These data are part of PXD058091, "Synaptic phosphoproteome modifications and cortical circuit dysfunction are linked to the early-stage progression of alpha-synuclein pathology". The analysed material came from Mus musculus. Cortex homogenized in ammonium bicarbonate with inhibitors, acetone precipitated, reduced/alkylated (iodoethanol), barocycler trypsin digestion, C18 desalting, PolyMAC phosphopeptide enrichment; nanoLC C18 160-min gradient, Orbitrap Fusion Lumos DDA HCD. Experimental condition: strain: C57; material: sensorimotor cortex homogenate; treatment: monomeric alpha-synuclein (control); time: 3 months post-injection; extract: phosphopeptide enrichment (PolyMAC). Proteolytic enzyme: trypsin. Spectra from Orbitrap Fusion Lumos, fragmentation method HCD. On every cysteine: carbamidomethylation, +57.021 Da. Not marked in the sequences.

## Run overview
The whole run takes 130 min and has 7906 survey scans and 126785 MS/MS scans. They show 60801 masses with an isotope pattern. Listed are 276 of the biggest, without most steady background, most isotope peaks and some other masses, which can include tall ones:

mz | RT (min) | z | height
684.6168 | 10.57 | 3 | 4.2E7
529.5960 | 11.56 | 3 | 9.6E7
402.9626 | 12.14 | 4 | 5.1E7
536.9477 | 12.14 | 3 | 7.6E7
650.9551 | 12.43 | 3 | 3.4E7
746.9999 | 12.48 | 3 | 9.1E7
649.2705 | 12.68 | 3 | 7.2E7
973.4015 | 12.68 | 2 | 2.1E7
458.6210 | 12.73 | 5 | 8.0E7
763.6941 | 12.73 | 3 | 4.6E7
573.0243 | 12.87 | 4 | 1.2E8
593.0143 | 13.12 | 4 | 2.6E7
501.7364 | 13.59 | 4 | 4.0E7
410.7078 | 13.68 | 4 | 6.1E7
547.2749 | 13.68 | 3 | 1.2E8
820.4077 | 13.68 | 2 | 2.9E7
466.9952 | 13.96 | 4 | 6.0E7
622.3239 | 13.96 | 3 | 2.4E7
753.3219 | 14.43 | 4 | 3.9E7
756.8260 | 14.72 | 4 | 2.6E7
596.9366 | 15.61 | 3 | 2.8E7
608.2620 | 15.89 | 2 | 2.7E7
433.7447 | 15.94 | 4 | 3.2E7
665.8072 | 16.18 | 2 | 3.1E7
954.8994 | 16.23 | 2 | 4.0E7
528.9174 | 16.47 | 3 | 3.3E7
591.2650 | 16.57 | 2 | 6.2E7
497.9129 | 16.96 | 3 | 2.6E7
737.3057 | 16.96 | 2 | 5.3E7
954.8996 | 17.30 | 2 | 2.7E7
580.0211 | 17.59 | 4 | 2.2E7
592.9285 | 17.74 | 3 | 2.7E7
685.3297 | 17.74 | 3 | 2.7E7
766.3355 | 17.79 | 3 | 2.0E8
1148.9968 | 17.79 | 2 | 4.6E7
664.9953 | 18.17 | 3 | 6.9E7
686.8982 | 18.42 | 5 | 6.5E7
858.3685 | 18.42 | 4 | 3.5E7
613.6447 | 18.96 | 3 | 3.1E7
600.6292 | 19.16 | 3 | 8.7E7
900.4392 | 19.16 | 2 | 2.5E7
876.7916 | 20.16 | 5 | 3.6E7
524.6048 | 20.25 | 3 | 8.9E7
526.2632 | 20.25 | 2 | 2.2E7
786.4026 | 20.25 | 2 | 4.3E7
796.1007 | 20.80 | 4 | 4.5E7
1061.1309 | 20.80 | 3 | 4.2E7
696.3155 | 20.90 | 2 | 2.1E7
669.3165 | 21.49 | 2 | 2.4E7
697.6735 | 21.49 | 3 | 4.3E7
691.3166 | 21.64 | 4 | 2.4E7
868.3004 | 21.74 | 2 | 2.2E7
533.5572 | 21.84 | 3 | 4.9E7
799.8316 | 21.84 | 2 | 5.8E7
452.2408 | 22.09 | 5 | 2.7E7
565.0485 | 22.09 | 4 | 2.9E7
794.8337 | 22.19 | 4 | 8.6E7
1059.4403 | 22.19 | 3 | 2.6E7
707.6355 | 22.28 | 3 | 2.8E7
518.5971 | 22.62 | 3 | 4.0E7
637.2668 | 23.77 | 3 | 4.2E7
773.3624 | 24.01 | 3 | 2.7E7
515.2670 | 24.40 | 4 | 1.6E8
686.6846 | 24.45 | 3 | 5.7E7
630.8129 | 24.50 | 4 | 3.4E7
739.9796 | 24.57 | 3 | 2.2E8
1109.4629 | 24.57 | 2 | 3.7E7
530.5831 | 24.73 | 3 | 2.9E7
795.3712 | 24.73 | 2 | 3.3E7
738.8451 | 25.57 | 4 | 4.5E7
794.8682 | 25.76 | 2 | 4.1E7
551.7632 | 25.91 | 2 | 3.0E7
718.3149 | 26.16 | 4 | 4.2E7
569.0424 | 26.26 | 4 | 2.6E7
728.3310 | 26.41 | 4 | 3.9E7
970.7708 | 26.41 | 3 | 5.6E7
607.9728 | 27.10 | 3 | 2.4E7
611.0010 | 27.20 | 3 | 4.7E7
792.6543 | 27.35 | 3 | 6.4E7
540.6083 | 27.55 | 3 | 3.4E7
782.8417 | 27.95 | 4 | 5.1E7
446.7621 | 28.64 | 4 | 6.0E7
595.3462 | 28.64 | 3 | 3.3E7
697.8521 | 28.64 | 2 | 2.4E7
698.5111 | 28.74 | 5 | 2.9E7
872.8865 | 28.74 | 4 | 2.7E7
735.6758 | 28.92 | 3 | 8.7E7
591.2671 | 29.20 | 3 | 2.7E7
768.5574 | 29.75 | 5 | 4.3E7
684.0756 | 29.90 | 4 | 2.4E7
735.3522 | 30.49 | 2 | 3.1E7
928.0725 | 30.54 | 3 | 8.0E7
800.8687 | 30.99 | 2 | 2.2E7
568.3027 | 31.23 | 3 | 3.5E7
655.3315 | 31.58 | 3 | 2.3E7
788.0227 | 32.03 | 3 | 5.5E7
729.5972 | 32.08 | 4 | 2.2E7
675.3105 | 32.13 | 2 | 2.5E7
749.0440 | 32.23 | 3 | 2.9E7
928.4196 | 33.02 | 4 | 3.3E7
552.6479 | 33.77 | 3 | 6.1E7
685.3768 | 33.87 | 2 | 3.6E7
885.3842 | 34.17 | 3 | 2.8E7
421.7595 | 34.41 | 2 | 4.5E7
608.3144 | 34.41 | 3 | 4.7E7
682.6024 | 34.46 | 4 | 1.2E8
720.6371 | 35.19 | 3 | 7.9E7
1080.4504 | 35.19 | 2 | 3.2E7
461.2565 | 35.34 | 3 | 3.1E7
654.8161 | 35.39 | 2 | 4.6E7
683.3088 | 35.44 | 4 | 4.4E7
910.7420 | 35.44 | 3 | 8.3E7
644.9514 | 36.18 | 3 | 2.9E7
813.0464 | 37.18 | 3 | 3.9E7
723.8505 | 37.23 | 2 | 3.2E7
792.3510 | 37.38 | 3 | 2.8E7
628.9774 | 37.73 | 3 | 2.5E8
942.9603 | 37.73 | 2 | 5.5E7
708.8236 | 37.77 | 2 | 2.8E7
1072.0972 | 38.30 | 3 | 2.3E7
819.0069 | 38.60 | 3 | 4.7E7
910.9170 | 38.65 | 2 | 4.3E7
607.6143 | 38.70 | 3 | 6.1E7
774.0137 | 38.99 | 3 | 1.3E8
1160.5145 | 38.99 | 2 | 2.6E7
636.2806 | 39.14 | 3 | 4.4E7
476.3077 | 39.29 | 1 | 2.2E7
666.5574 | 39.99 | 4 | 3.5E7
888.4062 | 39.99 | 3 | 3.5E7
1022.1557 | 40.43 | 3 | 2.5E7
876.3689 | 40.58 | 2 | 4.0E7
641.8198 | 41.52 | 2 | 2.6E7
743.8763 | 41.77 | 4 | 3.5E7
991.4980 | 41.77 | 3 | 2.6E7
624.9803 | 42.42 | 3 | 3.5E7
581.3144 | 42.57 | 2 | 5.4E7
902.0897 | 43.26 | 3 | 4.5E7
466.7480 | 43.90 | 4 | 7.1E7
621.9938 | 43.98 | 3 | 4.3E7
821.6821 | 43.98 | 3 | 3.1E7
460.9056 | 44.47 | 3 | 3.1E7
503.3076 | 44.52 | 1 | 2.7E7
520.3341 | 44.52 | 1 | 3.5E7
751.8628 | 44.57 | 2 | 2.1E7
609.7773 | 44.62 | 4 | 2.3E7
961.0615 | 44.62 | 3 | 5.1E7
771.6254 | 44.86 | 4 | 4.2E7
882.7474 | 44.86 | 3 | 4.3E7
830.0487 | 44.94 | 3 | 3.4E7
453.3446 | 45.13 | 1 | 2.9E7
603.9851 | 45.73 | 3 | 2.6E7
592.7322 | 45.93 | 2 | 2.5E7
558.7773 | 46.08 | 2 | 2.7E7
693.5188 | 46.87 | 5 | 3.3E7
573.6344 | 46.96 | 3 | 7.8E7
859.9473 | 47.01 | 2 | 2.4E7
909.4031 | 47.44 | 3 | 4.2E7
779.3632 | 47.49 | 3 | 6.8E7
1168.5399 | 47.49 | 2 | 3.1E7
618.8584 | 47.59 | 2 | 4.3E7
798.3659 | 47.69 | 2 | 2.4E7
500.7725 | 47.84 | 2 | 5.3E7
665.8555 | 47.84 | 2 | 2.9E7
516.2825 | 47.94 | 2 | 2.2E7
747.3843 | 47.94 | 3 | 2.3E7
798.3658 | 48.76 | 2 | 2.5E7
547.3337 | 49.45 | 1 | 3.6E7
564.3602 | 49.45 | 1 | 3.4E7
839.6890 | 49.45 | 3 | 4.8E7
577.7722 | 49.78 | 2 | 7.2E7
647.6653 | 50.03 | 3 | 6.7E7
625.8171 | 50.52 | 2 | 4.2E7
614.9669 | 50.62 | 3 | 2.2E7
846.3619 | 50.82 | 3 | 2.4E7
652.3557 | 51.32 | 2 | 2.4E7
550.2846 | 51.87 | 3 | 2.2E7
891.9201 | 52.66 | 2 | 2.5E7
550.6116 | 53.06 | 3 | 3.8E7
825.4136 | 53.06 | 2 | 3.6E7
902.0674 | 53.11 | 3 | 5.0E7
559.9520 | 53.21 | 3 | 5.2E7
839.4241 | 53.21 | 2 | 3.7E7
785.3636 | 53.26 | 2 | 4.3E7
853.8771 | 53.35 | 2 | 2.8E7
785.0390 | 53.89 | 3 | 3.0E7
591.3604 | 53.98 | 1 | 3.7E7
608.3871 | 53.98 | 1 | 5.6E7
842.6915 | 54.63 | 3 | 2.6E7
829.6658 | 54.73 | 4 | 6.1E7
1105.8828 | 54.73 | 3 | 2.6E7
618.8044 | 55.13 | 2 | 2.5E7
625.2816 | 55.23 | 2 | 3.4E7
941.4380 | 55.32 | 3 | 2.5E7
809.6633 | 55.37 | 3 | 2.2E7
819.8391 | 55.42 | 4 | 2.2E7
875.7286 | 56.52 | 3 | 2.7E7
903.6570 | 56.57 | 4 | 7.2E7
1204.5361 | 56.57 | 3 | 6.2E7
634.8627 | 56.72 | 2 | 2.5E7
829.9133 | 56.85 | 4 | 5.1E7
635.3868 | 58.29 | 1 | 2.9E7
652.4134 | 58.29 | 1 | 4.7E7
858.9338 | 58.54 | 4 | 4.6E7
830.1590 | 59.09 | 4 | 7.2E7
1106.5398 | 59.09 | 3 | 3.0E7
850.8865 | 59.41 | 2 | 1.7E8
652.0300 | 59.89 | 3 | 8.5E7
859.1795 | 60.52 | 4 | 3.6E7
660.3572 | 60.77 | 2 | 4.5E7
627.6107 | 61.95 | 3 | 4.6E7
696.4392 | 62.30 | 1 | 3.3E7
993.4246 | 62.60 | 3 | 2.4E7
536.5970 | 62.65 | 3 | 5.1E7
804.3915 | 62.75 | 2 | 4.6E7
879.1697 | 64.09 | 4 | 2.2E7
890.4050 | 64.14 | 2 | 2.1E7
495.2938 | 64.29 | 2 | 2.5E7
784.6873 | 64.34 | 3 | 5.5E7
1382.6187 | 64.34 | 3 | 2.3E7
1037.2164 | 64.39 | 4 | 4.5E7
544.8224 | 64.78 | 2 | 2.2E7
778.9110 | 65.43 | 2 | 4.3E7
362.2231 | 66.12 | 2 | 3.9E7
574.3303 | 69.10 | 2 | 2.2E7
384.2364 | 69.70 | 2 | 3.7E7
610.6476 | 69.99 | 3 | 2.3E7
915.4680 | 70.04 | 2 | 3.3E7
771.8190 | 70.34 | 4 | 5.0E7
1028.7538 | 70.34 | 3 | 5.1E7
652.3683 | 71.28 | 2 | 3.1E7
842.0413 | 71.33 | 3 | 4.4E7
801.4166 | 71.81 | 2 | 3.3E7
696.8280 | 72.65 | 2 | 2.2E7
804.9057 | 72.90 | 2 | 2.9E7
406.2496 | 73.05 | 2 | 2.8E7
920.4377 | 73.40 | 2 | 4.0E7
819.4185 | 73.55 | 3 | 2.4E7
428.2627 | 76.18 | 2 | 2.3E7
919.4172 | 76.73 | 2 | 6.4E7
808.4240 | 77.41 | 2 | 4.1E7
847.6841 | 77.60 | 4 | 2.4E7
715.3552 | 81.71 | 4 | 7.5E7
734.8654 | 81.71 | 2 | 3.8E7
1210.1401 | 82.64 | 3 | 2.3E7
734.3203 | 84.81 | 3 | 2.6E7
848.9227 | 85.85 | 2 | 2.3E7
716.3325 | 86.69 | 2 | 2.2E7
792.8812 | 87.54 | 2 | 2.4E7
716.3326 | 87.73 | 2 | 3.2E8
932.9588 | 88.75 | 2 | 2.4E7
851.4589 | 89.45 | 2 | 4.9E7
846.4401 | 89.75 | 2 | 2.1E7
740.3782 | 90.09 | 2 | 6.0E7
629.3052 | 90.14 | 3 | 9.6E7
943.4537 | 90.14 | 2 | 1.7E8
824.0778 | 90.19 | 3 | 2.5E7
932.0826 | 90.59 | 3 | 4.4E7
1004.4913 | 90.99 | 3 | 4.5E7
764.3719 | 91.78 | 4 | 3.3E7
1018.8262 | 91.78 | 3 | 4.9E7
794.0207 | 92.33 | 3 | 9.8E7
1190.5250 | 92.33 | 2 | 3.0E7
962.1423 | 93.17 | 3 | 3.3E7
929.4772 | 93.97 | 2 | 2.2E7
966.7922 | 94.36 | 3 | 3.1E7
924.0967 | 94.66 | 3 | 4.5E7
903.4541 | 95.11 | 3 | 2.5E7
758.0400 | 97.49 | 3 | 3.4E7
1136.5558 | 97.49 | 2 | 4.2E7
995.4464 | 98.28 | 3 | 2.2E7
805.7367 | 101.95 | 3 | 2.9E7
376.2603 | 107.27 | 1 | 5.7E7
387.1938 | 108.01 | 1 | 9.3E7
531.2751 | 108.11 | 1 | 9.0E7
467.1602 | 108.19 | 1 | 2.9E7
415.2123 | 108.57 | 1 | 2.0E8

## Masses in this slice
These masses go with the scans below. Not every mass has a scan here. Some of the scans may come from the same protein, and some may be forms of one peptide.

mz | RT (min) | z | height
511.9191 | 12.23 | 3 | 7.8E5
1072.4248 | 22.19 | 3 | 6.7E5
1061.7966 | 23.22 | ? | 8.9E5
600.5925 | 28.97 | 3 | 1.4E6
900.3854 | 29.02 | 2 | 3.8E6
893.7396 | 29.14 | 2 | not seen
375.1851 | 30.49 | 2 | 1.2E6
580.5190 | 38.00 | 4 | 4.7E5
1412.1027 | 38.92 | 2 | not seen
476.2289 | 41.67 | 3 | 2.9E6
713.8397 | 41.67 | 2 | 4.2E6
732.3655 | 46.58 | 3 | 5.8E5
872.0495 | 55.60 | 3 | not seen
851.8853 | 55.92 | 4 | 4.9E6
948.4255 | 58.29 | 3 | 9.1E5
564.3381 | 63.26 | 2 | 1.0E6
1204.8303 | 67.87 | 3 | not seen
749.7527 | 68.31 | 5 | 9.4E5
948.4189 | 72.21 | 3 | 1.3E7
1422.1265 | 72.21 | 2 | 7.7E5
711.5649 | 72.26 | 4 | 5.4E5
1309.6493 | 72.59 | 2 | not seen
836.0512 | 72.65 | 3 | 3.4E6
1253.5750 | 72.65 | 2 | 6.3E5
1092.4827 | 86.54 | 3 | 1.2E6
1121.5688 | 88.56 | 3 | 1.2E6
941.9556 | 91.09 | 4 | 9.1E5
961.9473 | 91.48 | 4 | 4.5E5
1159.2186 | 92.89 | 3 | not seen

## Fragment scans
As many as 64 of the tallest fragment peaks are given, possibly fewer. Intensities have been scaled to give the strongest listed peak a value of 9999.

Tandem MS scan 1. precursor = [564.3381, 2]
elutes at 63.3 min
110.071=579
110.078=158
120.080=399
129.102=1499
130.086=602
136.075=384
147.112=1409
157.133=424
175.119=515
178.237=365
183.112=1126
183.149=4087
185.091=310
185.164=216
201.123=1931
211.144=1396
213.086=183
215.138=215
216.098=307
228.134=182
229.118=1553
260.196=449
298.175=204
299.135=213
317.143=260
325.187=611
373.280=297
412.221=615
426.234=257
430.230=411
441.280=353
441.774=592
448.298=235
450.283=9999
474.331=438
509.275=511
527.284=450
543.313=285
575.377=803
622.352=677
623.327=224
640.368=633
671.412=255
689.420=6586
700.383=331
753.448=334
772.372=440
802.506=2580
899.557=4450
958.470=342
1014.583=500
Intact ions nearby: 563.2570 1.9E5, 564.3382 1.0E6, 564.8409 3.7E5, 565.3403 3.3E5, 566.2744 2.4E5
Peaks accounted for: y8++ (450.28); y6 (689.42); y8 (899.56); internal PI-CO (183.15); y7 (802.51); a2 (201.12); b2 (229.12); y1-H2O (129.10); y1 (147.11); internal PI (211.14); y5 (575.38); internal PINTTL (640.37); internal PIN (325.19); y1-NH3 (130.09); y8-NH3++ (441.77); y9 (1014.58); internal PINTT (527.28); y2 (260.20); y4 (474.33); internal INTT (430.23); y8-H2O++ (441.28); internal DP-CO (185.09); internal NT (216.10); y3 (373.28); internal NTT (317.14); internal PINT (426.23); y6-H2O (671.41); internal TL (215.14); internal NTT-H2O (299.14); a3 (298.18); internal DP (213.09); internal IN (228.13)
Rank 1: LDPINTTLLK
ID confidence: 0.99

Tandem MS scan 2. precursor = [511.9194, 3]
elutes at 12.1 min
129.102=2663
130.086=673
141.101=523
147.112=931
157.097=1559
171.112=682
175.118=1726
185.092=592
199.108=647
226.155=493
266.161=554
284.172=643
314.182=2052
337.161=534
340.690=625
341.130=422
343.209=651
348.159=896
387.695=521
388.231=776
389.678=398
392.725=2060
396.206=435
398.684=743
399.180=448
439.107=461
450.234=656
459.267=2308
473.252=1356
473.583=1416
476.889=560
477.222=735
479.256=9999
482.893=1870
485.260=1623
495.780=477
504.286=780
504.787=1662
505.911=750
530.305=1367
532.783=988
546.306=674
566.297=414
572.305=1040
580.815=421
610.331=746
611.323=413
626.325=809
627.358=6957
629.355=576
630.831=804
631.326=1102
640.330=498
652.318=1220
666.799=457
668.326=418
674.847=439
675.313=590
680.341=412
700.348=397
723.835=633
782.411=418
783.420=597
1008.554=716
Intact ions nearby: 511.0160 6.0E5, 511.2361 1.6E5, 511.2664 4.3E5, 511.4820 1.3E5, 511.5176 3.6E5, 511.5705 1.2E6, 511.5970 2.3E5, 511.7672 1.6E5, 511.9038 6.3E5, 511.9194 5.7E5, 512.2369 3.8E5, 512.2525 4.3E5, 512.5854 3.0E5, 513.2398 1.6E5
Peaks accounted for: prec-H3PO4+++ (479.26); y7 (627.36); y5 (459.27); y7++ (314.18); y1 (175.12); y6 (530.31); b14-H3PO4++ (631.33); y4 (388.23); prec-H2O+++ (505.91); y7-NH3 (610.33); a2 (171.11); b2 (199.11); y13++ (668.33)
Rank 1: TPTKSS[Phospho]PQPAAAAAR
ID confidence: 0.75
Also possible: TPTKS[Phospho]SPQPAAAAAR (0.10)
Same sequence; the site is what is uncertain.

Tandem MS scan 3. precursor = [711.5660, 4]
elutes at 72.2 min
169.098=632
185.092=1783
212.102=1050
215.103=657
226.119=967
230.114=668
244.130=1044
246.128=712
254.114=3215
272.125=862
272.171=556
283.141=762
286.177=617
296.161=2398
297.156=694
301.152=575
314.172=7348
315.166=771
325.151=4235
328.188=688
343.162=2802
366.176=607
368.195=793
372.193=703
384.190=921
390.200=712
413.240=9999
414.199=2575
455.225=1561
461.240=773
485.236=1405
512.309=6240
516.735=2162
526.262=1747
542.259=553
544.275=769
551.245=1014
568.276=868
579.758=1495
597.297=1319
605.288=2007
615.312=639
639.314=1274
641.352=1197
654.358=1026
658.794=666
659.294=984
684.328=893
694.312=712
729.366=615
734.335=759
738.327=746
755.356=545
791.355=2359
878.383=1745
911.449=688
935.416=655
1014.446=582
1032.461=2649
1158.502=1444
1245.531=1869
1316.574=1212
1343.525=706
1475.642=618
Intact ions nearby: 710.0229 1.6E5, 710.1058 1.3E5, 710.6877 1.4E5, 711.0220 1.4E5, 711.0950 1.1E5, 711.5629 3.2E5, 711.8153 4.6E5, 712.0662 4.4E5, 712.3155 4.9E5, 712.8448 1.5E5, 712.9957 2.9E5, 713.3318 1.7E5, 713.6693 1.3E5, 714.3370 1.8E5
Peaks accounted for: b4-H2O (325.15); b3-H2O (254.11); b4 (343.16); y12 (1032.46); b5 (414.20); y9 (791.36); y12++ (516.74); y7 (605.29); y15-H3PO4 (1245.53); b2 (185.09); y10 (878.38); y14-H3PO4++ (579.76); y14-H3PO4 (1158.50); b6 (485.24); b8-H2O (639.31); y16-H3PO4 (1316.57); internal ASA-H2O (212.10); a3 (244.13); y13-H3PO4++ (551.25); y16-H3PO4++ iso1 (659.29); b7-H2O (568.28); b3 (272.13); y5 (461.24); y3-H2O (315.17); y8 (734.34); y4 (390.20); y17-H3PO4++ (694.31); y15 (1343.53); y4-H2O (372.19); internal ASA (230.11); y16-H3PO4++ (658.79); y11 (935.42); y12-H2O (1014.45); internal ASAA (301.15)
Rank 1: [Acetyl]-AASAAATAAASAATAASAASGS[Phospho]PGSGEGSAGGEK
ID confidence: 0.99

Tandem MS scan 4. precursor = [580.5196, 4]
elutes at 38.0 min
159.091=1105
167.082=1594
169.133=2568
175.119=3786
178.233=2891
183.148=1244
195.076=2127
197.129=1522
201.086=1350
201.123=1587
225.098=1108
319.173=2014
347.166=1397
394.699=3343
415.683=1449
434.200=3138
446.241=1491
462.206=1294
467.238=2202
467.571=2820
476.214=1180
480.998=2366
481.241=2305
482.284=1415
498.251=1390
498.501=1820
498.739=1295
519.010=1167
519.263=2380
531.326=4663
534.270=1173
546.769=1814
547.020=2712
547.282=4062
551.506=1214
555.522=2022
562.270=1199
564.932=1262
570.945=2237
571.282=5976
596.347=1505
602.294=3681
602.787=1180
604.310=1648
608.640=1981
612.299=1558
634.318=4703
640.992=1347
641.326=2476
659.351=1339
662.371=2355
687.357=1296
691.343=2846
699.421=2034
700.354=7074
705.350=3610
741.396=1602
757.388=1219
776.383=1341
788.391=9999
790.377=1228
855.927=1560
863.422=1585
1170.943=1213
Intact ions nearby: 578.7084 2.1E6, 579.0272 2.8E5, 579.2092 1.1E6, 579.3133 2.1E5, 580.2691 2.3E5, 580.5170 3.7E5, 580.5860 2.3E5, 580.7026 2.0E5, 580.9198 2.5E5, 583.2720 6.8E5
Peaks accounted for: y7 (788.39); y12++ (700.35); y15+++ iso1 (571.28); y1 (175.12); y10++ (602.29); y7++ (394.70); y6 (691.34); y12+++ iso1 (467.57); y17+++ iso1 (641.33); y17++++ (481.00); y15+++ (570.95); y12+++ (467.24); y16+++ (608.64); y5 (604.31); y3 (347.17); y17+++ (640.99); y4 (476.21); immonium W (159.09)
Rank 1: ETS[Phospho]PISSHPVTWQPSKEGDR with an M+1 precursor
ID confidence: 0.75
Also possible: ET[Phospho]SPISSHPVTWQPSKEGDR with an M+1 precursor (0.10); ETSPIS[Phospho]SHPVTWQPSKEGDR with an M+1 precursor (0.05)
Same sequence; the site is what is uncertain.

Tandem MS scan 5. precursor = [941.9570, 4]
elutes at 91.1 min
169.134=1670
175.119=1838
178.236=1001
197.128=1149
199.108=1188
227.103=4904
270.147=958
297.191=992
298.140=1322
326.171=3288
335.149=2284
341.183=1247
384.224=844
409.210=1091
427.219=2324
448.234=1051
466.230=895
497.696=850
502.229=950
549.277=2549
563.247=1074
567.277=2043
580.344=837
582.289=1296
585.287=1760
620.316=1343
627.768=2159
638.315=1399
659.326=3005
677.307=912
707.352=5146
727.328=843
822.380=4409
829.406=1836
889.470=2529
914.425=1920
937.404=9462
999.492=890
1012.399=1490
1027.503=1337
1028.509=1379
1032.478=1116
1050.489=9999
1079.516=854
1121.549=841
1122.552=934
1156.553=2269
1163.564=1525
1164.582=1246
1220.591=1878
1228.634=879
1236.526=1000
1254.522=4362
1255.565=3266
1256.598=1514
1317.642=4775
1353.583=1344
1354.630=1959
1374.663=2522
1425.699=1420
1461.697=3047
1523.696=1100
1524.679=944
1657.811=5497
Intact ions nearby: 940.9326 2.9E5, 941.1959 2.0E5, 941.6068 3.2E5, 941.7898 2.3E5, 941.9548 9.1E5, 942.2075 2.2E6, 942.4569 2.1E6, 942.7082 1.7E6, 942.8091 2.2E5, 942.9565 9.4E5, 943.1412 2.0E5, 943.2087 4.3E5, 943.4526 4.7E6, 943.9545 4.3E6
Peaks accounted for: y9 (1050.49); y8 (937.40); y16 (1657.81); y6 (707.35); internal PE (227.10); y12 (1317.64); y7 (822.38); b13 (1254.52); internal PEV (326.17); y14 (1461.70); y12++ (659.33); y4 (549.28); y13 (1374.66); internal PEVT (427.22); y2 (335.15); b13-H3PO4 (1156.55); b11-H3PO4 (914.43); y11 (1220.59); y1 (175.12); y16++ (829.41); internal PEVTSA (585.29); internal PV-CO (169.13); y10 (1163.56); b11 (1012.40); b16-H3PO4 (1425.70); b12-H3PO4 iso1 (1028.51); b14 (1353.58); y5 (620.32); b12-H3PO4 (1027.50); internal APE (298.14); y10++ (582.29); internal PVSG (341.18); internal PE-CO (199.11); internal PV (197.13); y9-H2O (1032.48); b16 (1523.70); y3 (448.23); b13-H2O (1236.53); y20-H2O++ (999.49); y22++ (1121.55)
Rank 1: LAS[Phospho]PSGSTSSGLEVVAPEVTSAPVSGPGILDDSATICR
ID confidence: 0.45
Also possible: LASPS[Phospho]GSTSSGLEVVAPEVTSAPVSGPGILDDSATICR (0.15); LASPSGS[Phospho]TSSGLEVVAPEVTSAPVSGPGILDDSATICR (0.10); LASPSGSTS[Phospho]SGLEVVAPEVTSAPVSGPGILDDSATICR (0.10)
Same sequence; the site is what is uncertain.

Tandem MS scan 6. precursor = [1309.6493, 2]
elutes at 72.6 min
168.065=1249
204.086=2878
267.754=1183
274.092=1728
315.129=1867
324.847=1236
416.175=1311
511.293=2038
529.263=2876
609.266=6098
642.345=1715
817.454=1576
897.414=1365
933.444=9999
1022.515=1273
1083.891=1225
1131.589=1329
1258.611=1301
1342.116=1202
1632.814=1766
Peaks accounted for: y8 (933.44); y5 (609.27); b5 (529.26); y5-H3PO4 (511.29); internal QAD (315.13); y15 (1632.81); b6 (642.35); y10 (1131.59)
Rank 1: LTQADISEQPAMTTVVPQVPTS[Phospho]PK
ID confidence: 0.75
Also possible: LTQADISEQPAMTTVVPQVPT[Phospho]SPK (0.15)
Same sequence; the site is what is uncertain.

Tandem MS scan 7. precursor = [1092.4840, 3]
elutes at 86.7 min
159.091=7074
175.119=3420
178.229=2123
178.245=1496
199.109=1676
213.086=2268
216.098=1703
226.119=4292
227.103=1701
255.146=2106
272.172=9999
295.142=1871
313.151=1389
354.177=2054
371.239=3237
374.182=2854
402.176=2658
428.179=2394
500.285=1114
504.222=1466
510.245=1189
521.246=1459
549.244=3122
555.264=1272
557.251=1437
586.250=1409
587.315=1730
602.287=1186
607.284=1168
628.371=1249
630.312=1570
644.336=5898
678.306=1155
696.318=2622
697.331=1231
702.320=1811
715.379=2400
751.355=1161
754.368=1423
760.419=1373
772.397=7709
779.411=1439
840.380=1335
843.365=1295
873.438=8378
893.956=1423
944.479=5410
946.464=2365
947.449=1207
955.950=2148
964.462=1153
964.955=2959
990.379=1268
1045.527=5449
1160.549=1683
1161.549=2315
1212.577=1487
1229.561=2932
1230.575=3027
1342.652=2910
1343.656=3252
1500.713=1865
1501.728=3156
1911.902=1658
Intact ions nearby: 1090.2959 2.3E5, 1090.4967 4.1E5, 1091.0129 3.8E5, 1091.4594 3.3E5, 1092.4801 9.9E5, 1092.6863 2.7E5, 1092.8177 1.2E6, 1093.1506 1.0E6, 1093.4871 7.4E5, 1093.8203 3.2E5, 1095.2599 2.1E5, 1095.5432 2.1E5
Peaks accounted for: y2 (272.17); y9 (873.44); y8 (772.40); immonium W (159.09); y6 (644.34); y11 (1045.53); y10 (944.48); internal PQ (226.12); y1 (175.12); y14-H3PO4 iso1 (1343.66); y3 (371.24); y16-H3PO4 iso1 (1501.73); b5 (549.24); y13-H3PO4 (1229.56); y14-H3PO4 (1342.65); a4 (374.18); b4 (402.18); b6 (696.32); y7 (715.38); internal PSQD (428.18); y12 iso1 (1161.55); y2-NH3 (255.15); internal PQQ (354.18); internal FF (295.14); y16-H3PO4 (1500.71); y5 (587.32); b3 (216.10); y12 (1160.55); internal PSQDGT (586.25); internal QPS (313.15); b8 (840.38); b6-H2O (678.31); y20-H3PO4++ (964.46); y4 (500.29)
Rank 1: SGAWFFGSGPQQPSQDGTLS[Phospho]DTATGAGSEVPR
ID confidence: 0.95

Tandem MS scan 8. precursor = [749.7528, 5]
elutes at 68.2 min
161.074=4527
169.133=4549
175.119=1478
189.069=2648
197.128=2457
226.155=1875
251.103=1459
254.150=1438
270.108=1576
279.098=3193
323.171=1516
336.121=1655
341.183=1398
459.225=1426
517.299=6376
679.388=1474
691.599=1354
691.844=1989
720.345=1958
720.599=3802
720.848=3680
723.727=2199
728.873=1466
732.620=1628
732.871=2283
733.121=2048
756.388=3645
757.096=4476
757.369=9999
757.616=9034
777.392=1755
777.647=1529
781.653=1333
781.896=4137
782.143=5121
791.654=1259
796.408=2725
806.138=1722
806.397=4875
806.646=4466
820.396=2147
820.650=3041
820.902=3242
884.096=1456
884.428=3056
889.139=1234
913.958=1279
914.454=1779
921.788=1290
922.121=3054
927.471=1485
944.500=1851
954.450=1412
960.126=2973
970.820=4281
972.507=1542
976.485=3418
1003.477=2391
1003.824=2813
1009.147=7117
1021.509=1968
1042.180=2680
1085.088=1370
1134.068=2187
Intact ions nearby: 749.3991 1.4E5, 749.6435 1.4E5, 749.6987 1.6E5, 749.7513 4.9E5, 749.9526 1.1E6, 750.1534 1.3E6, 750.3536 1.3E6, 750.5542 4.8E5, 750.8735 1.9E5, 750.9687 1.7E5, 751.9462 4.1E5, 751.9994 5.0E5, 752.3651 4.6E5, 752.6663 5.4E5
Peaks accounted for: y28+++ (1009.15); y9++ (517.30); a2 (161.07); y22+++ (756.39); y15-H2O++ (820.90); y25+++ iso1 (884.43); y26+++ iso1 (922.12); y27+++ (960.13); y29+++ (1042.18); b2 (189.07); y22++ (1134.07); y20++ (1021.51); y17++ iso1 (914.45); internal YDG (336.12); internal DGP (270.11); y20-H3PO4++ (972.51); y1 (175.12); y6 (679.39); y25+++ (884.10); internal GPV (254.15); internal PVFD (459.23); y22-H3PO4++ (1085.09); y26+++ (921.79); y17++ (913.96)
Rank 1: GMYDGPVFDLTTT[Phospho]PKGGTPAGSTRGS[Phospho]PTRPNPPVR
ID confidence: 0.30
Also possible: GMYDGPVFDLT[Phospho]TTPKGGTPAGSTRGS[Phospho]PTRPNPPVR (0.15); GMYDGPVFDLTTT[Phospho]PKGGTPAGS[Phospho]TRGSPTRPNPPVR (0.10); GMYDGPVFDLTT[Phospho]TPKGGTPAGSTRGS[Phospho]PTRPNPPVR (0.10)
Same sequence; the site is what is uncertain.

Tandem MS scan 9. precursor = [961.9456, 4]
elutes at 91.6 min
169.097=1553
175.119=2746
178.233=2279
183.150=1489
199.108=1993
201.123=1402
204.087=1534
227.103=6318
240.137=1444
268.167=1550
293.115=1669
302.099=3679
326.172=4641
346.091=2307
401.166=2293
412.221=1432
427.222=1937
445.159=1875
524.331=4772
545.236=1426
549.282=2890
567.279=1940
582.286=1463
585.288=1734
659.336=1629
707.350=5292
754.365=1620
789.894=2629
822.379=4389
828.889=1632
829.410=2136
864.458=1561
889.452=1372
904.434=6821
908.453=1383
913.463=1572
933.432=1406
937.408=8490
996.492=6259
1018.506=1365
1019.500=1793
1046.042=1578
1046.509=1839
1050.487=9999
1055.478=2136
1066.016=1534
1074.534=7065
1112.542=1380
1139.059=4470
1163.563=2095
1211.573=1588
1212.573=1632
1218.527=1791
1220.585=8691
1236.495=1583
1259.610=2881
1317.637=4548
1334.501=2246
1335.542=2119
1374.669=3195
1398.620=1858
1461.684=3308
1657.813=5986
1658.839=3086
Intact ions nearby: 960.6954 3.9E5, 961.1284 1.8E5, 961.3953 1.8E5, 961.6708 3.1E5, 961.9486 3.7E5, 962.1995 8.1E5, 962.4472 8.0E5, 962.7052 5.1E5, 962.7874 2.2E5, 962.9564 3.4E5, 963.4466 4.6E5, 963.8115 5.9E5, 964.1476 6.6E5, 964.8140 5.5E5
Peaks accounted for: y9 (1050.49); y11 (1220.59); y8 (937.41); y16 (1657.81); y6 (707.35); internal PEV (326.17); y12 (1317.64); y7 (822.38); y14 (1461.68); y13 (1374.67); y4 (549.28); y1 (175.12); b13 (1334.50); y16++ (829.41); y10 (1163.56); internal PEVTSA (585.29); y12++ (659.34); b13-H3PO4 (1236.50); internal VAP (268.17); y10++ (582.29); y18++ (908.45); y22-H2O++ (1112.54)
Rank 1: LAS[Phospho]PS[Phospho]GSTSSGLEVVAPEVTSAPVSGPGILDDSATICR
ID confidence: 0.15
Also possible: LAS[Phospho]PSGS[Phospho]TSSGLEVVAPEVTSAPVSGPGILDDSATICR (0.10); LAS[Phospho]PSGSTS[Phospho]SGLEVVAPEVTSAPVSGPGILDDSATICR (0.10); LAS[Phospho]PSGSTSS[Phospho]GLEVVAPEVTSAPVSGPGILDDSATICR (0.10)
Same sequence; the site is what is uncertain.

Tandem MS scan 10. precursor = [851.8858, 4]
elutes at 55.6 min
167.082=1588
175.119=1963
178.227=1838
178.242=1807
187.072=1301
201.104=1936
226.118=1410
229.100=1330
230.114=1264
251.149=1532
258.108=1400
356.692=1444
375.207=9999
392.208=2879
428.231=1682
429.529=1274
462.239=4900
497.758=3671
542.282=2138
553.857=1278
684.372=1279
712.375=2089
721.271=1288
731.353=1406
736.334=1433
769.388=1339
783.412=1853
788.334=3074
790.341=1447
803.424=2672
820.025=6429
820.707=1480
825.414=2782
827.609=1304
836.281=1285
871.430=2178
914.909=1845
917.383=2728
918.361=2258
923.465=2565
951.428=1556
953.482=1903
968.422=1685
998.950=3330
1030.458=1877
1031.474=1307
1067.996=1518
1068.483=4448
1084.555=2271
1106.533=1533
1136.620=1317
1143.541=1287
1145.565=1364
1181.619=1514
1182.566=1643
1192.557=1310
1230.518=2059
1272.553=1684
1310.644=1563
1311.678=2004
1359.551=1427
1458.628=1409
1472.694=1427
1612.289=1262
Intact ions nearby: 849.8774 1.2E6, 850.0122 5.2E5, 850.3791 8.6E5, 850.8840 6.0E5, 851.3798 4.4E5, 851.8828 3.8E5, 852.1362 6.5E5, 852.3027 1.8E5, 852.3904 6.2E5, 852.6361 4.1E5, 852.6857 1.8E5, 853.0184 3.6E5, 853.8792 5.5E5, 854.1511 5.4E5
Peaks accounted for: b11-H3PO4++ (462.24); b12-H3PO4++ (497.76); y19++ (998.95); y6 (788.33); b9++ (392.21); b21-H3PO4++ (825.41); y7 (917.38); b11-H3PO4 (923.47); b8 (712.38); y1 (175.12); y8 (1030.46); b9 (783.41); y17++ (914.91); b16-H3PO4 (1310.64); b8++ (356.69); y12++ (736.33); internal PAG (226.12); internal GEA (258.11); y24++ (1192.56); y9 (1143.54); internal AAS (230.11)
Rank 1: RPAASSAAAAS[Phospho]AAASSPAGGGGEAQELLEHCGVCR
ID confidence: 0.60
Also possible: RPAASSAAAASAAASS[Phospho]PAGGGGEAQELLEHCGVCR (0.20); RPAASSAAAASAAAS[Phospho]SPAGGGGEAQELLEHCGVCR (0.05)
Same sequence; the site is what is uncertain.

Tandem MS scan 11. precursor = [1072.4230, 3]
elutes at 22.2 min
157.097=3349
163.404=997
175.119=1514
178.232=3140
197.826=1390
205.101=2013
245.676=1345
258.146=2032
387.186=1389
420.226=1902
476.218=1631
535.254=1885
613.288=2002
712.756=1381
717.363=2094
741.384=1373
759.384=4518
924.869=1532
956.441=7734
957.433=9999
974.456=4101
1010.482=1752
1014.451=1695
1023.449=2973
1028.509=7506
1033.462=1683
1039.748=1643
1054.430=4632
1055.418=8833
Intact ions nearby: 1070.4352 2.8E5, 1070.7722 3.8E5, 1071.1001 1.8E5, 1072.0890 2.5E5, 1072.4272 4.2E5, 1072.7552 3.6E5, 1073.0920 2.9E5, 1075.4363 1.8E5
Peaks accounted for: none
Rank 1: no peptide assigned

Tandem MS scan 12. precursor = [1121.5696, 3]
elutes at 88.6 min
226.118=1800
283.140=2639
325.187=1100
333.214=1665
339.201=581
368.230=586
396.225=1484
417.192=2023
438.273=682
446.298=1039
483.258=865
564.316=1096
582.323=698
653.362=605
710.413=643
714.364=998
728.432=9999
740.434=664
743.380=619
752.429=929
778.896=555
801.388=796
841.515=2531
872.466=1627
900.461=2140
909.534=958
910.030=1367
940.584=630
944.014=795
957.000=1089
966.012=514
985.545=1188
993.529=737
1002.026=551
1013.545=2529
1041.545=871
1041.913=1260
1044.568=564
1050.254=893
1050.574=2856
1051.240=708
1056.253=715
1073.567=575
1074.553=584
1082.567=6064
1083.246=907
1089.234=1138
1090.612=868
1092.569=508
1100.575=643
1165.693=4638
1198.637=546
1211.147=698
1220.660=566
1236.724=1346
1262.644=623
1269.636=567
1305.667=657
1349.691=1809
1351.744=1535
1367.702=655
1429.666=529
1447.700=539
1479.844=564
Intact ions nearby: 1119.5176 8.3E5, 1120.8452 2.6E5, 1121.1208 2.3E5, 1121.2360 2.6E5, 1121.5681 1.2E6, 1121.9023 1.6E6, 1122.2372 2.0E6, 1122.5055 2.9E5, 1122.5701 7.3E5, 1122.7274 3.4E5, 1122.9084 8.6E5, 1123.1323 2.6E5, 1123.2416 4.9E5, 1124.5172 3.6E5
Peaks accounted for: y7 (728.43); b10-H3PO4 (1082.57); y11 (1165.69); internal PGQ (283.14); y8 (841.52); b9 (1013.55); b8 (900.46); b3 (417.19); internal PQ (226.12); y3 (333.21); a8 (872.47); internal APQV (396.23); y18++ iso1 (910.03); y12 (1236.72); a9 (985.55); internal PQV (325.19); y4 (446.30); b6 (714.36); y18++ (909.53); internal PGQLS (483.26); b7 (801.39); internal PGALKD (582.32); internal PQVL (438.27); y14++ (740.43); y9 (940.58); internal PGAL (339.20); y14 (1479.84)
Rank 1: MERPSISVIS[Phospho]PTS[Phospho]PGALKDAPQVLPGQLSVK
ID confidence: 0.55
Also possible: MERPSISVISPT[Phospho]S[Phospho]PGALKDAPQVLPGQLSVK (0.35); MERPSISVIS[Phospho]PT[Phospho]SPGALKDAPQVLPGQLSVK (0.05)
Same sequence; the site is what is uncertain.

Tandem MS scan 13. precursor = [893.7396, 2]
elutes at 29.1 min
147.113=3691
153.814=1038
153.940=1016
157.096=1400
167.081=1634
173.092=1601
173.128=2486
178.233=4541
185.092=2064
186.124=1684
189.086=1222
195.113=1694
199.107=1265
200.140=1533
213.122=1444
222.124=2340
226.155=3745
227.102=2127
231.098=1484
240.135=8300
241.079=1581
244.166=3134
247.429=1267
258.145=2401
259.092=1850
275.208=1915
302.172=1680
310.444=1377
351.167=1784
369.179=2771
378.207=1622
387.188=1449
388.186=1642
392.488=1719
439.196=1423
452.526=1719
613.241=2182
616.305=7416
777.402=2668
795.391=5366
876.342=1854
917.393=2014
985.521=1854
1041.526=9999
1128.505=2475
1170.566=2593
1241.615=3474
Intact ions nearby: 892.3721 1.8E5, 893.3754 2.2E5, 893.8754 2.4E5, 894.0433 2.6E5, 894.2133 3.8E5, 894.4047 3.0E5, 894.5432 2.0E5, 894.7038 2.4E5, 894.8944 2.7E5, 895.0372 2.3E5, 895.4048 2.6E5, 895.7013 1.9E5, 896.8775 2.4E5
Peaks accounted for: none
Rank 1: no reliable match

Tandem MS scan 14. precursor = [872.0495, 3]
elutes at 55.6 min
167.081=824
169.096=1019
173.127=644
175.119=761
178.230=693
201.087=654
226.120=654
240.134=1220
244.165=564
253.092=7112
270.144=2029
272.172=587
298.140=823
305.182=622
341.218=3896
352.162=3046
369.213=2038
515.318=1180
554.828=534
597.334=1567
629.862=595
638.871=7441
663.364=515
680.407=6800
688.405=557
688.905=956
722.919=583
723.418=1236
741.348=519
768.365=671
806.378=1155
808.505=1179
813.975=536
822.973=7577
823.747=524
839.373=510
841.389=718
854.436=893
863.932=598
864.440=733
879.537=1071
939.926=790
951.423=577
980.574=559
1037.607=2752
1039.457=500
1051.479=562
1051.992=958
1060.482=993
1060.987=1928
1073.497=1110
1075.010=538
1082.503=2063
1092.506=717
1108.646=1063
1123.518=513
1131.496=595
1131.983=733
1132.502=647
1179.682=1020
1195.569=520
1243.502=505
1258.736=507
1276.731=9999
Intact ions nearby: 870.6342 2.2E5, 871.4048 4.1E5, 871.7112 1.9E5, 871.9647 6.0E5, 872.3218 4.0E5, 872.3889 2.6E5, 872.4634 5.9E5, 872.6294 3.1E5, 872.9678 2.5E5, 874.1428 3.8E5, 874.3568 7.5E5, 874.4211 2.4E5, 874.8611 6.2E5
Peaks accounted for: b2 (253.09); b3 (352.16); y20-H3PO4++ (1082.50); y14++ (806.38); y17-H3PO4++ (939.93); y1 (175.12); y20++ (1131.50); y10 (1195.57); y18++ (1039.46)
Rank 1: DHVPSTPTS[Phospho]PFGDSMESSTELRR with an M+1 precursor
ID confidence: 0.55
Also possible: DHVPSTPT[Phospho]SPFGDSMESSTELRR with an M+1 precursor (0.10); DHVPST[Phospho]PTSPFGDSMESSTELRR with an M+1 precursor (0.10)
Same sequence; the site is what is uncertain.

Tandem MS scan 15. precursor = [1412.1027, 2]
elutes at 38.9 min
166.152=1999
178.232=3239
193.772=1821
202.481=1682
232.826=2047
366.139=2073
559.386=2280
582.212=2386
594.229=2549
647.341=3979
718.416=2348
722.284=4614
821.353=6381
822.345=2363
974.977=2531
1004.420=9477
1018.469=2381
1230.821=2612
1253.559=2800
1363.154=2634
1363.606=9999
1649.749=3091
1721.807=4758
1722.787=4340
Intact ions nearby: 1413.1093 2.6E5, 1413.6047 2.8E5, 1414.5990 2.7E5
Peaks accounted for: b10-H3PO4 (1004.42); b7 (821.35); y17 (1721.81); b6 (722.28); y6 (647.34); b5 (594.23)
Rank 1: GMHMHQVGGS[Phospho]PPASSTSSCSLTNDVAK
ID confidence: 0.60

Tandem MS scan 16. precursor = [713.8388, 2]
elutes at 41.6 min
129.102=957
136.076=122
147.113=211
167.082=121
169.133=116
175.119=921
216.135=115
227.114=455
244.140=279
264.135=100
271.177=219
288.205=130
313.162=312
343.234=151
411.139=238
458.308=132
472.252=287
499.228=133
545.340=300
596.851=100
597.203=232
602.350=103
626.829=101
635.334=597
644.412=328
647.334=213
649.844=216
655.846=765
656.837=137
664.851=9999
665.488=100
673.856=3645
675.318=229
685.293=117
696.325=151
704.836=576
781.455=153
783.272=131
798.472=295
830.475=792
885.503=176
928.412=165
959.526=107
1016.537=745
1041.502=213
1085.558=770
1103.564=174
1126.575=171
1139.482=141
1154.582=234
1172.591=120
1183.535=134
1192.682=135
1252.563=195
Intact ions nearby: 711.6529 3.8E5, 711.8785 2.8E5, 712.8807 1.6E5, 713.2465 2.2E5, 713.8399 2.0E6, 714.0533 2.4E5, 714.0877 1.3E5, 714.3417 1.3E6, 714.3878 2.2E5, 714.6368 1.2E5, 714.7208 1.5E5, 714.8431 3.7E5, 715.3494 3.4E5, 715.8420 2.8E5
Peaks accounted for: prec-H3PO4++ (664.85); y1 (175.12); y8 (830.48); y11-H3PO4 (1085.56); y10 (1016.54); prec-H2O++ (704.84); b2-NH3 (227.11); y6 (644.41); b3-H3PO4 (313.16); y5 (545.34); b2 (244.14); b3 (411.14); b12-H3PO4 (1154.58); b5 (597.20); y2-NH3 (271.18); b11-H3PO4 (1041.50); b12 (1252.56); b10-H3PO4 (928.41); b11 (1139.48); y11 (1183.54); b5-H3PO4 (499.23); y4 (458.31); b7 (783.27); y2 (288.21); b7-H3PO4 (685.29); y9 (959.53)
Rank 1: SRS[Phospho]GEGEVSGLLR
ID confidence: 0.99

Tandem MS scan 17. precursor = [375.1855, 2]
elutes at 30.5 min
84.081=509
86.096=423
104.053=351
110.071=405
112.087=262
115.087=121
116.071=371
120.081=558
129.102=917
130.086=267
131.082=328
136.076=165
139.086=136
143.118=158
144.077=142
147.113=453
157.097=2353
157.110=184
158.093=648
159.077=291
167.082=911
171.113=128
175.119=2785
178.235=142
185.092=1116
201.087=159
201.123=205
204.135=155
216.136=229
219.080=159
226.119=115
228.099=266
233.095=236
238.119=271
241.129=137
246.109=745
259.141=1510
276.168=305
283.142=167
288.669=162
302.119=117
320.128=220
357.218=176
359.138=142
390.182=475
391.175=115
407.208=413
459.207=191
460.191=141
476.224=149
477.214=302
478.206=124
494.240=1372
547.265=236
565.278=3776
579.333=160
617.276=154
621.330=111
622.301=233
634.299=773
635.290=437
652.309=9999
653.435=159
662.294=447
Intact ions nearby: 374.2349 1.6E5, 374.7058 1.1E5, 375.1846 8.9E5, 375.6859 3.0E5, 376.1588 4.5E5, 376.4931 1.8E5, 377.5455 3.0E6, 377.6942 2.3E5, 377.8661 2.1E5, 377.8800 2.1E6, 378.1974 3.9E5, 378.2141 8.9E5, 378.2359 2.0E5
Peaks accounted for: y6 (652.31); y5 (565.28); y1 (175.12); a2 (157.10); y2-NH3 (259.14); y4 (494.24); b2 (185.09); b2-H2O (167.08); y6-H2O (634.30); internal SAS (246.11); y1-NH3 (158.09); y3-NH3 (390.18); y3 (407.21); immonium M (104.05); internal SA-CO (131.08); y2 (276.17); y4-NH3 (477.21); internal SA (159.08); b3-H2O (238.12); internal SAS-H2O (228.10); immonium R-NH3 (112.09); internal MT (233.10); y5-H2O (547.27); internal SMT (320.13); y1-H2O (157.11); y5++ (283.14); internal SM (219.08); y4-H2O (476.22); internal SMT-H2O (302.12)
Rank 1: PSASMTR
ID confidence: 0.99

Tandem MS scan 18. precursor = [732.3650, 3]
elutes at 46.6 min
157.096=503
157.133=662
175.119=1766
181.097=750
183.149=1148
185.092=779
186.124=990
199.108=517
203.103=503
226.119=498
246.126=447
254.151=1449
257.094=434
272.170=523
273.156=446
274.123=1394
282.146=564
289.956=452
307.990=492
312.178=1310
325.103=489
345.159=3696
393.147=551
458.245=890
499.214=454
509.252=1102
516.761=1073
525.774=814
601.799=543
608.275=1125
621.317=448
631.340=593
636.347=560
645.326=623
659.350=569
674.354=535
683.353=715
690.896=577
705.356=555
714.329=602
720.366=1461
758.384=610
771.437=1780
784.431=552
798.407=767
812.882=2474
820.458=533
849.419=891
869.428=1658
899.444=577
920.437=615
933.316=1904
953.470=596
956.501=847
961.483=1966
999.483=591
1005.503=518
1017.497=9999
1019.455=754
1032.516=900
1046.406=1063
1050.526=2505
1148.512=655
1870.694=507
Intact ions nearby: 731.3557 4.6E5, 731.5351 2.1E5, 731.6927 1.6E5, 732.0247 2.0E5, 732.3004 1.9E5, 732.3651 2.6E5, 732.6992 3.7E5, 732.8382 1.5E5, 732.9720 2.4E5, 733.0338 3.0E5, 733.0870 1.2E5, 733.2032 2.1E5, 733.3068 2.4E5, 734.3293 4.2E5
Peaks accounted for: y11 (1017.50); b3 (345.16); y17++ (812.88); y20++ (961.48); y1 (175.12); y18++ (869.43); y8 (720.37); b2 (274.12); y11++ (509.25); internal GK (186.12); b4 (458.25); y14++ (645.33); y10 (920.44); y11-H2O (999.48); a2 (246.13); internal SGK (273.16)
Rank 1: LCALLYGDSGKPAEGGGSVTSR
ID confidence: 0.99

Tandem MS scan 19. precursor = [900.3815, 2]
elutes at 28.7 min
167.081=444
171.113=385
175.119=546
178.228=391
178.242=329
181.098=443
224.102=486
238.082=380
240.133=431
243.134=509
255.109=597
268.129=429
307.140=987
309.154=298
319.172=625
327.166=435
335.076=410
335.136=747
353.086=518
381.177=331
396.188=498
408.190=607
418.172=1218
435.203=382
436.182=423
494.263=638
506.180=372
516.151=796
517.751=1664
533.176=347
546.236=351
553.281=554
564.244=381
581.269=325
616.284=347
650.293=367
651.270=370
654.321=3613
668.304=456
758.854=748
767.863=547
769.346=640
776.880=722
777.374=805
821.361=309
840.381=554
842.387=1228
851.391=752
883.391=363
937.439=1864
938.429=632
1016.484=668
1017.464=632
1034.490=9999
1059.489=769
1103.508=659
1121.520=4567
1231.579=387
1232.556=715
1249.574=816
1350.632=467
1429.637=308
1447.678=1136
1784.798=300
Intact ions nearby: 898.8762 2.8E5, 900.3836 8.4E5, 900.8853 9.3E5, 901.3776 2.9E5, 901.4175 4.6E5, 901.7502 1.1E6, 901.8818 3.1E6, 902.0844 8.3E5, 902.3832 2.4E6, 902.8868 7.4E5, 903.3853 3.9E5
Peaks accounted for: y10 (1034.49); y11 (1121.52); y6 (654.32); y9 (937.44); y10++ (517.75); y14 (1447.68); y12 (1249.57); prec-H3PO4++ (851.39); y15-H3PO4++ (758.85); y12-NH3 (1232.56); y10-H2O (1016.48); y11-H2O (1103.51); y7 (769.35); y10-NH3 (1017.46); y3 (319.17); b3-H3PO4 (255.11); y8 (840.38); y5 (553.28); y1 (175.12); b3 (353.09); y13 (1350.63); b7-H3PO4 (668.30); internal PTQ (327.17); b3-H2O (335.08); y12-H2O (1231.58); b5-H2O (533.18); y12-H2O++ (616.28); internal PPAD (381.18); b6-H3PO4 (581.27); internal PTQ-H2O (309.15)
Rank 1: QGS[Phospho]PTQSPPADTSFGSR
ID confidence: 0.99

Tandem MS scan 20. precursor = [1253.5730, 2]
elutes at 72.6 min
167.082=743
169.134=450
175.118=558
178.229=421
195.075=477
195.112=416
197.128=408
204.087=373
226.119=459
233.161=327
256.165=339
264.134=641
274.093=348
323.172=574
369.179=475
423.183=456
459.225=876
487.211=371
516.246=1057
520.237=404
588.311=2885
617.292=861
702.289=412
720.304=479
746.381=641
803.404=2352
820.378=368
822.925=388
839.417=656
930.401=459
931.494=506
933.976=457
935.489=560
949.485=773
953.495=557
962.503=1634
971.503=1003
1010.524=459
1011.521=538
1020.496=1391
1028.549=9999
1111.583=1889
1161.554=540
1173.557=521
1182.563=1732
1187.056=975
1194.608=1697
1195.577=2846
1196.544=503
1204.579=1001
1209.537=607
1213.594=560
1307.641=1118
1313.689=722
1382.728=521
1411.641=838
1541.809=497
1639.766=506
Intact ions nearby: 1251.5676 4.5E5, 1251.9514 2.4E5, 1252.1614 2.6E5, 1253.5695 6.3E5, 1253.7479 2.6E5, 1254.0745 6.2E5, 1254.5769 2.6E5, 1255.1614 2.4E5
Peaks accounted for: y11 (1028.55); y6 (588.31); y9 (803.40); y12-H3PO4 (1111.58); y20++ (1020.50); y20-H3PO4++ (971.50); prec-H3PO4++ (1204.58); internal PVFD (459.23); y14 (1411.64); y14-H3PO4 (1313.69); y8 (746.38); y1 (175.12); y11-NH3 (1011.52); y10 (931.49); y16 (1639.77); b11 (1196.54); y16-H3PO4 (1541.81); b7 (720.30); internal DGPV (369.18); y11-H2O (1010.52); internal PAG (226.12); internal PV-CO (169.13); b7-H2O (702.29); internal PV (197.13); y16++ (820.38)
Rank 1: GMYDGPVFDLTTT[Phospho]PKGGTPAGSTR
ID confidence: 0.98

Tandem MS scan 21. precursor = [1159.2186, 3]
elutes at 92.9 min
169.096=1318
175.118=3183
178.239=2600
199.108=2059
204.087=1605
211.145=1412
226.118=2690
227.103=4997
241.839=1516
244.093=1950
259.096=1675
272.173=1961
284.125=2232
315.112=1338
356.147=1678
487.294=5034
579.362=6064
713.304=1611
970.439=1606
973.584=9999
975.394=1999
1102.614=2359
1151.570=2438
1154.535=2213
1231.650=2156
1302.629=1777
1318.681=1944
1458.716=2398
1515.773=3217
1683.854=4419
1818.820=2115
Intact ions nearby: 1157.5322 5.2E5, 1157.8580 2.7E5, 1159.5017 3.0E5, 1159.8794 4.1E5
Peaks accounted for: y9 (973.58); y5 (579.36); y9++ (487.29); y1 (175.12); internal GPA (226.12); y10 (1102.61); internal GPE (284.13); y11 (1231.65); y2 (272.17); internal PEE (356.15); b3 (315.11)
Rank 1: GPCMLCFIVHS[Phospho]PSGPAPAGPEEEPPLSPPLPR with an M+2 precursor
ID confidence: 0.50
Also possible: GPCMLCFIVHSPS[Phospho]GPAPAGPEEEPPLSPPLPR with an M+2 precursor (0.10)
Same sequence; the site is what is uncertain.

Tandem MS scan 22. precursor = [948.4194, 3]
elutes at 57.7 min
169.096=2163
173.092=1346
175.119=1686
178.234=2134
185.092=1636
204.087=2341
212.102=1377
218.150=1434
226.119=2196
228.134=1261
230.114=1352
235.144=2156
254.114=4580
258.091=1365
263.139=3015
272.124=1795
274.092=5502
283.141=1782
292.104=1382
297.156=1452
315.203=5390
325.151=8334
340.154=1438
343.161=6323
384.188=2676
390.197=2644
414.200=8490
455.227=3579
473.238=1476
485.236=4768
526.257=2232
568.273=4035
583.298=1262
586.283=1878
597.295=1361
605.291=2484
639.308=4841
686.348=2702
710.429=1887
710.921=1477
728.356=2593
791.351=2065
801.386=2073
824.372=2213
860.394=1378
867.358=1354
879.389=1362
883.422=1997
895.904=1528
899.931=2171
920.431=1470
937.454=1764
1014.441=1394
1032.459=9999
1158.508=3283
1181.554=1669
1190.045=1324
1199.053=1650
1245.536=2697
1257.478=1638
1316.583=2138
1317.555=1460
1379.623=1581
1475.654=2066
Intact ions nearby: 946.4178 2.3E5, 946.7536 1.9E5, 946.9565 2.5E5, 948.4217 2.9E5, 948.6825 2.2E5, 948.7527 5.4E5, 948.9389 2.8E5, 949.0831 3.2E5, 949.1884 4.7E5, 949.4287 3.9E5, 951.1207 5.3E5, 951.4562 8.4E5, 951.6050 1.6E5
The same neutral mass as scan 3, at another charge, but 15 min earlier. Shared peaks include that scan's b3, b4, b5, b6, y4, y7, y9 and y12.
Peaks accounted for: y12 (1032.46); b5 (414.20); b4-H2O (325.15); b4 (343.16); b8-H2O (639.31); b6 (485.24); b3-H2O (254.11); b7-H2O (568.27); y14-H3PO4 (1158.51); y15-H3PO4 (1245.54); y4 (390.20); b9 (728.36); y7 (605.29); y16-H3PO4 (1316.58); y9 (791.35); b7 (586.28); b3 (272.12); b2 (185.09); y12-H2O (1014.44); internal ASA-H2O (212.10); internal ASA (230.11); internal AT (173.09)
Rank 1: [Acetyl]-AASAAATAAASAATAASAASGS[Phospho]PGSGEGSAGGEK
ID confidence: 0.75
Also possible: [Acetyl]-AASAAATAAAS[Phospho]AATAASAASGSPGSGEGSAGGEK (0.10)
Same sequence; the site is what is uncertain.

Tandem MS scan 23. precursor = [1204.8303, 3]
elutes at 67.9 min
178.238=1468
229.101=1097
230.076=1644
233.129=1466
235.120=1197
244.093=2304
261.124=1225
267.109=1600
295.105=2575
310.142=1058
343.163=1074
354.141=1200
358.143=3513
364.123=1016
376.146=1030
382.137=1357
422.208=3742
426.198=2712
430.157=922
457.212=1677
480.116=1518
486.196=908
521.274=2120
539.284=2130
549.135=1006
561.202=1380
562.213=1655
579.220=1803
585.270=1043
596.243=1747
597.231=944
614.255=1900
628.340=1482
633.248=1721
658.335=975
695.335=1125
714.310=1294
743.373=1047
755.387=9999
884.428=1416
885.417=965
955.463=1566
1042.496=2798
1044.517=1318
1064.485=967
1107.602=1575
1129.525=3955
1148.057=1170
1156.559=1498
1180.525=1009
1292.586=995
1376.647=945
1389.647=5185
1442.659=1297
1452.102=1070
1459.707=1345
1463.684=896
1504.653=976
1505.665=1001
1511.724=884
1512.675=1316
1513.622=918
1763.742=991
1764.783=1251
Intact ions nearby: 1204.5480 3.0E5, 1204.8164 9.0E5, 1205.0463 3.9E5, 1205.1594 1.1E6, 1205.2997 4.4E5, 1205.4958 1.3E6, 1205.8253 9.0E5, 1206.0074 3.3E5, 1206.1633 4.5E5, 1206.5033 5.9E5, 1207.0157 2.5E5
Peaks accounted for: y7 (755.39); y13 (1389.65); y11 (1129.53); y4 (422.21); internal PME (358.14); y10 (1042.50); y5 (521.27); b7-H3PO4 (614.26); internal PMEV (457.21); y9 (955.46); b5-NH3 (480.12); y8 (884.43); internal PMEVQE (714.31); y2-NH3 (261.12); y13++ (695.34); internal PMEVQ (585.27); internal DPY (376.15); y14 iso1 (1505.67); y12 (1292.59); y17 (1763.74); y14 (1504.65); y6 (658.34); b6-H3PO4 (486.20)
Rank 1: QGS[Phospho]GSSQPMEVQEGYGFGSDDPYSSAEPHVSGMK
ID confidence: 0.45
Also possible: QGSGS[Phospho]SQPMEVQEGYGFGSDDPYSSAEPHVSGMK (0.25); QGSGSS[Phospho]QPMEVQEGYGFGSDDPYSSAEPHVSGMK (0.15)
Same sequence; the site is what is uncertain.

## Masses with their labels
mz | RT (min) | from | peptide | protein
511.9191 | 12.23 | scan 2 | TPTKSS[Phospho]PQPAAAAAR (site uncertain) | RIKEN cDNA B630019K06 gene (Q7TNS5)
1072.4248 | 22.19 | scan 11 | unlabelled | -
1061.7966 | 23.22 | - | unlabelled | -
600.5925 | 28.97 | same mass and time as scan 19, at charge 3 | QGS[Phospho]PTQSPPADTSFGSR | Rims1
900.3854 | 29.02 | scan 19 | QGS[Phospho]PTQSPPADTSFGSR | Rims1
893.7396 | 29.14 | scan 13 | unlabelled | -
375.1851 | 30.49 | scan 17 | PSASMTR | Ndrg3 (or a close relative)
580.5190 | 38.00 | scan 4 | ETS[Phospho]PISSHPVTWQPSKEGDR with an M+1 precursor (site uncertain) | Rims1
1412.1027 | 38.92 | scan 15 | GMHMHQVGGS[Phospho]PPASSTSSCSLTNDVAK (uncertain) | Rptor, if the peptide is right
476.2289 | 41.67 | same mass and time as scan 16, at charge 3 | SRS[Phospho]GEGEVSGLLR | Trim28
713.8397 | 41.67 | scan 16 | SRS[Phospho]GEGEVSGLLR | Trim28
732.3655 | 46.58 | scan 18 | LCALLYGDSGKPAEGGGSVTSR | Gad2
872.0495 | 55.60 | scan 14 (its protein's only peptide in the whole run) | DHVPSTPTS[Phospho]PFGDSMESSTELRR with an M+1 precursor (uncertain) | Mtcl1, if the peptide is right (rests on one peptide)
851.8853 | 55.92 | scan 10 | RPAASSAAAAS[Phospho]AAASSPAGGGGEAQELLEHCGVCR (site uncertain) | Trim28
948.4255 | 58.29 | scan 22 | [Acetyl]-AASAAATAAASAATAASAASGS[Phospho]PGSGEGSAGGEK (site uncertain) | Trim28
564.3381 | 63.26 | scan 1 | LDPINTTLLK | Ndrg3
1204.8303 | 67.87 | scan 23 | QGS[Phospho]GSSQPMEVQEGYGFGSDDPYSSAEPHVSGMK (site uncertain) | Trim28
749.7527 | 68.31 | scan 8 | GMYDGPVFDLTTT[Phospho]PKGGTPAGSTRGS[Phospho]PTRPNPPVR (only a guess) | Dpysl3, if the peptide is right
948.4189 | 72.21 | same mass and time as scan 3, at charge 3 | [Acetyl]-AASAAATAAASAATAASAASGS[Phospho]PGSGEGSAGGEK | Trim28
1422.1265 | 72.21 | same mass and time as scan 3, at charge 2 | [Acetyl]-AASAAATAAASAATAASAASGS[Phospho]PGSGEGSAGGEK | Trim28
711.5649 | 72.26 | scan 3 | [Acetyl]-AASAAATAAASAATAASAASGS[Phospho]PGSGEGSAGGEK | Trim28
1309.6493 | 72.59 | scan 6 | LTQADISEQPAMTTVVPQVPTS[Phospho]PK (site uncertain) | Raph1
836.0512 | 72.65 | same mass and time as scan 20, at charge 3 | GMYDGPVFDLTTT[Phospho]PKGGTPAGSTR | Dpysl3
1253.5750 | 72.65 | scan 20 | GMYDGPVFDLTTT[Phospho]PKGGTPAGSTR | Dpysl3
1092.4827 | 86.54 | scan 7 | SGAWFFGSGPQQPSQDGTLS[Phospho]DTATGAGSEVPR | Rims1
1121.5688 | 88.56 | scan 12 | MERPSISVIS[Phospho]PTS[Phospho]PGALKDAPQVLPGQLSVK (site uncertain) | Rims1
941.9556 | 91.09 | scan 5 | LAS[Phospho]PSGSTSSGLEVVAPEVTSAPVSGPGILDDSATICR (site uncertain) | Trim28
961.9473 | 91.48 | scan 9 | LAS[Phospho]PS[Phospho]GSTSSGLEVVAPEVTSAPVSGPGILDDSATICR (only a guess) | Trim28, if the peptide is right
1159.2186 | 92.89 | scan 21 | GPCMLCFIVHS[Phospho]PSGPAPAGPEEEPPLSPPLPR with an M+2 precursor (uncertain) | RIKEN cDNA B630019K06 gene (Q7TNS5), if the peptide is right

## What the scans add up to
- Scans 1 and 17: 2 peptides of Protein NDRG3 (Ndrg3, Q9QYF9). These scans cover residues 277-286 and 317-323 of its 375 residues. 1 of the peptides could also come from a close relative.
- Scans 3, 5, 10, 16, 22 and 23: 5 peptides of Transcription intermediary factor 1-beta (Trim28, Q62318). These scans cover residues 2-70, 436-469, 471-483 and 592-629 of its 834 residues. Scan 9 may belong here too.
- Scans 4, 7, 12 and 19: 4 peptides of Regulating synaptic membrane exocytosis protein 1 (Rims1, Q99NE5). These scans cover residues 198-229, 411-430, 554-584 and 1021-1037 of its 1463 residues.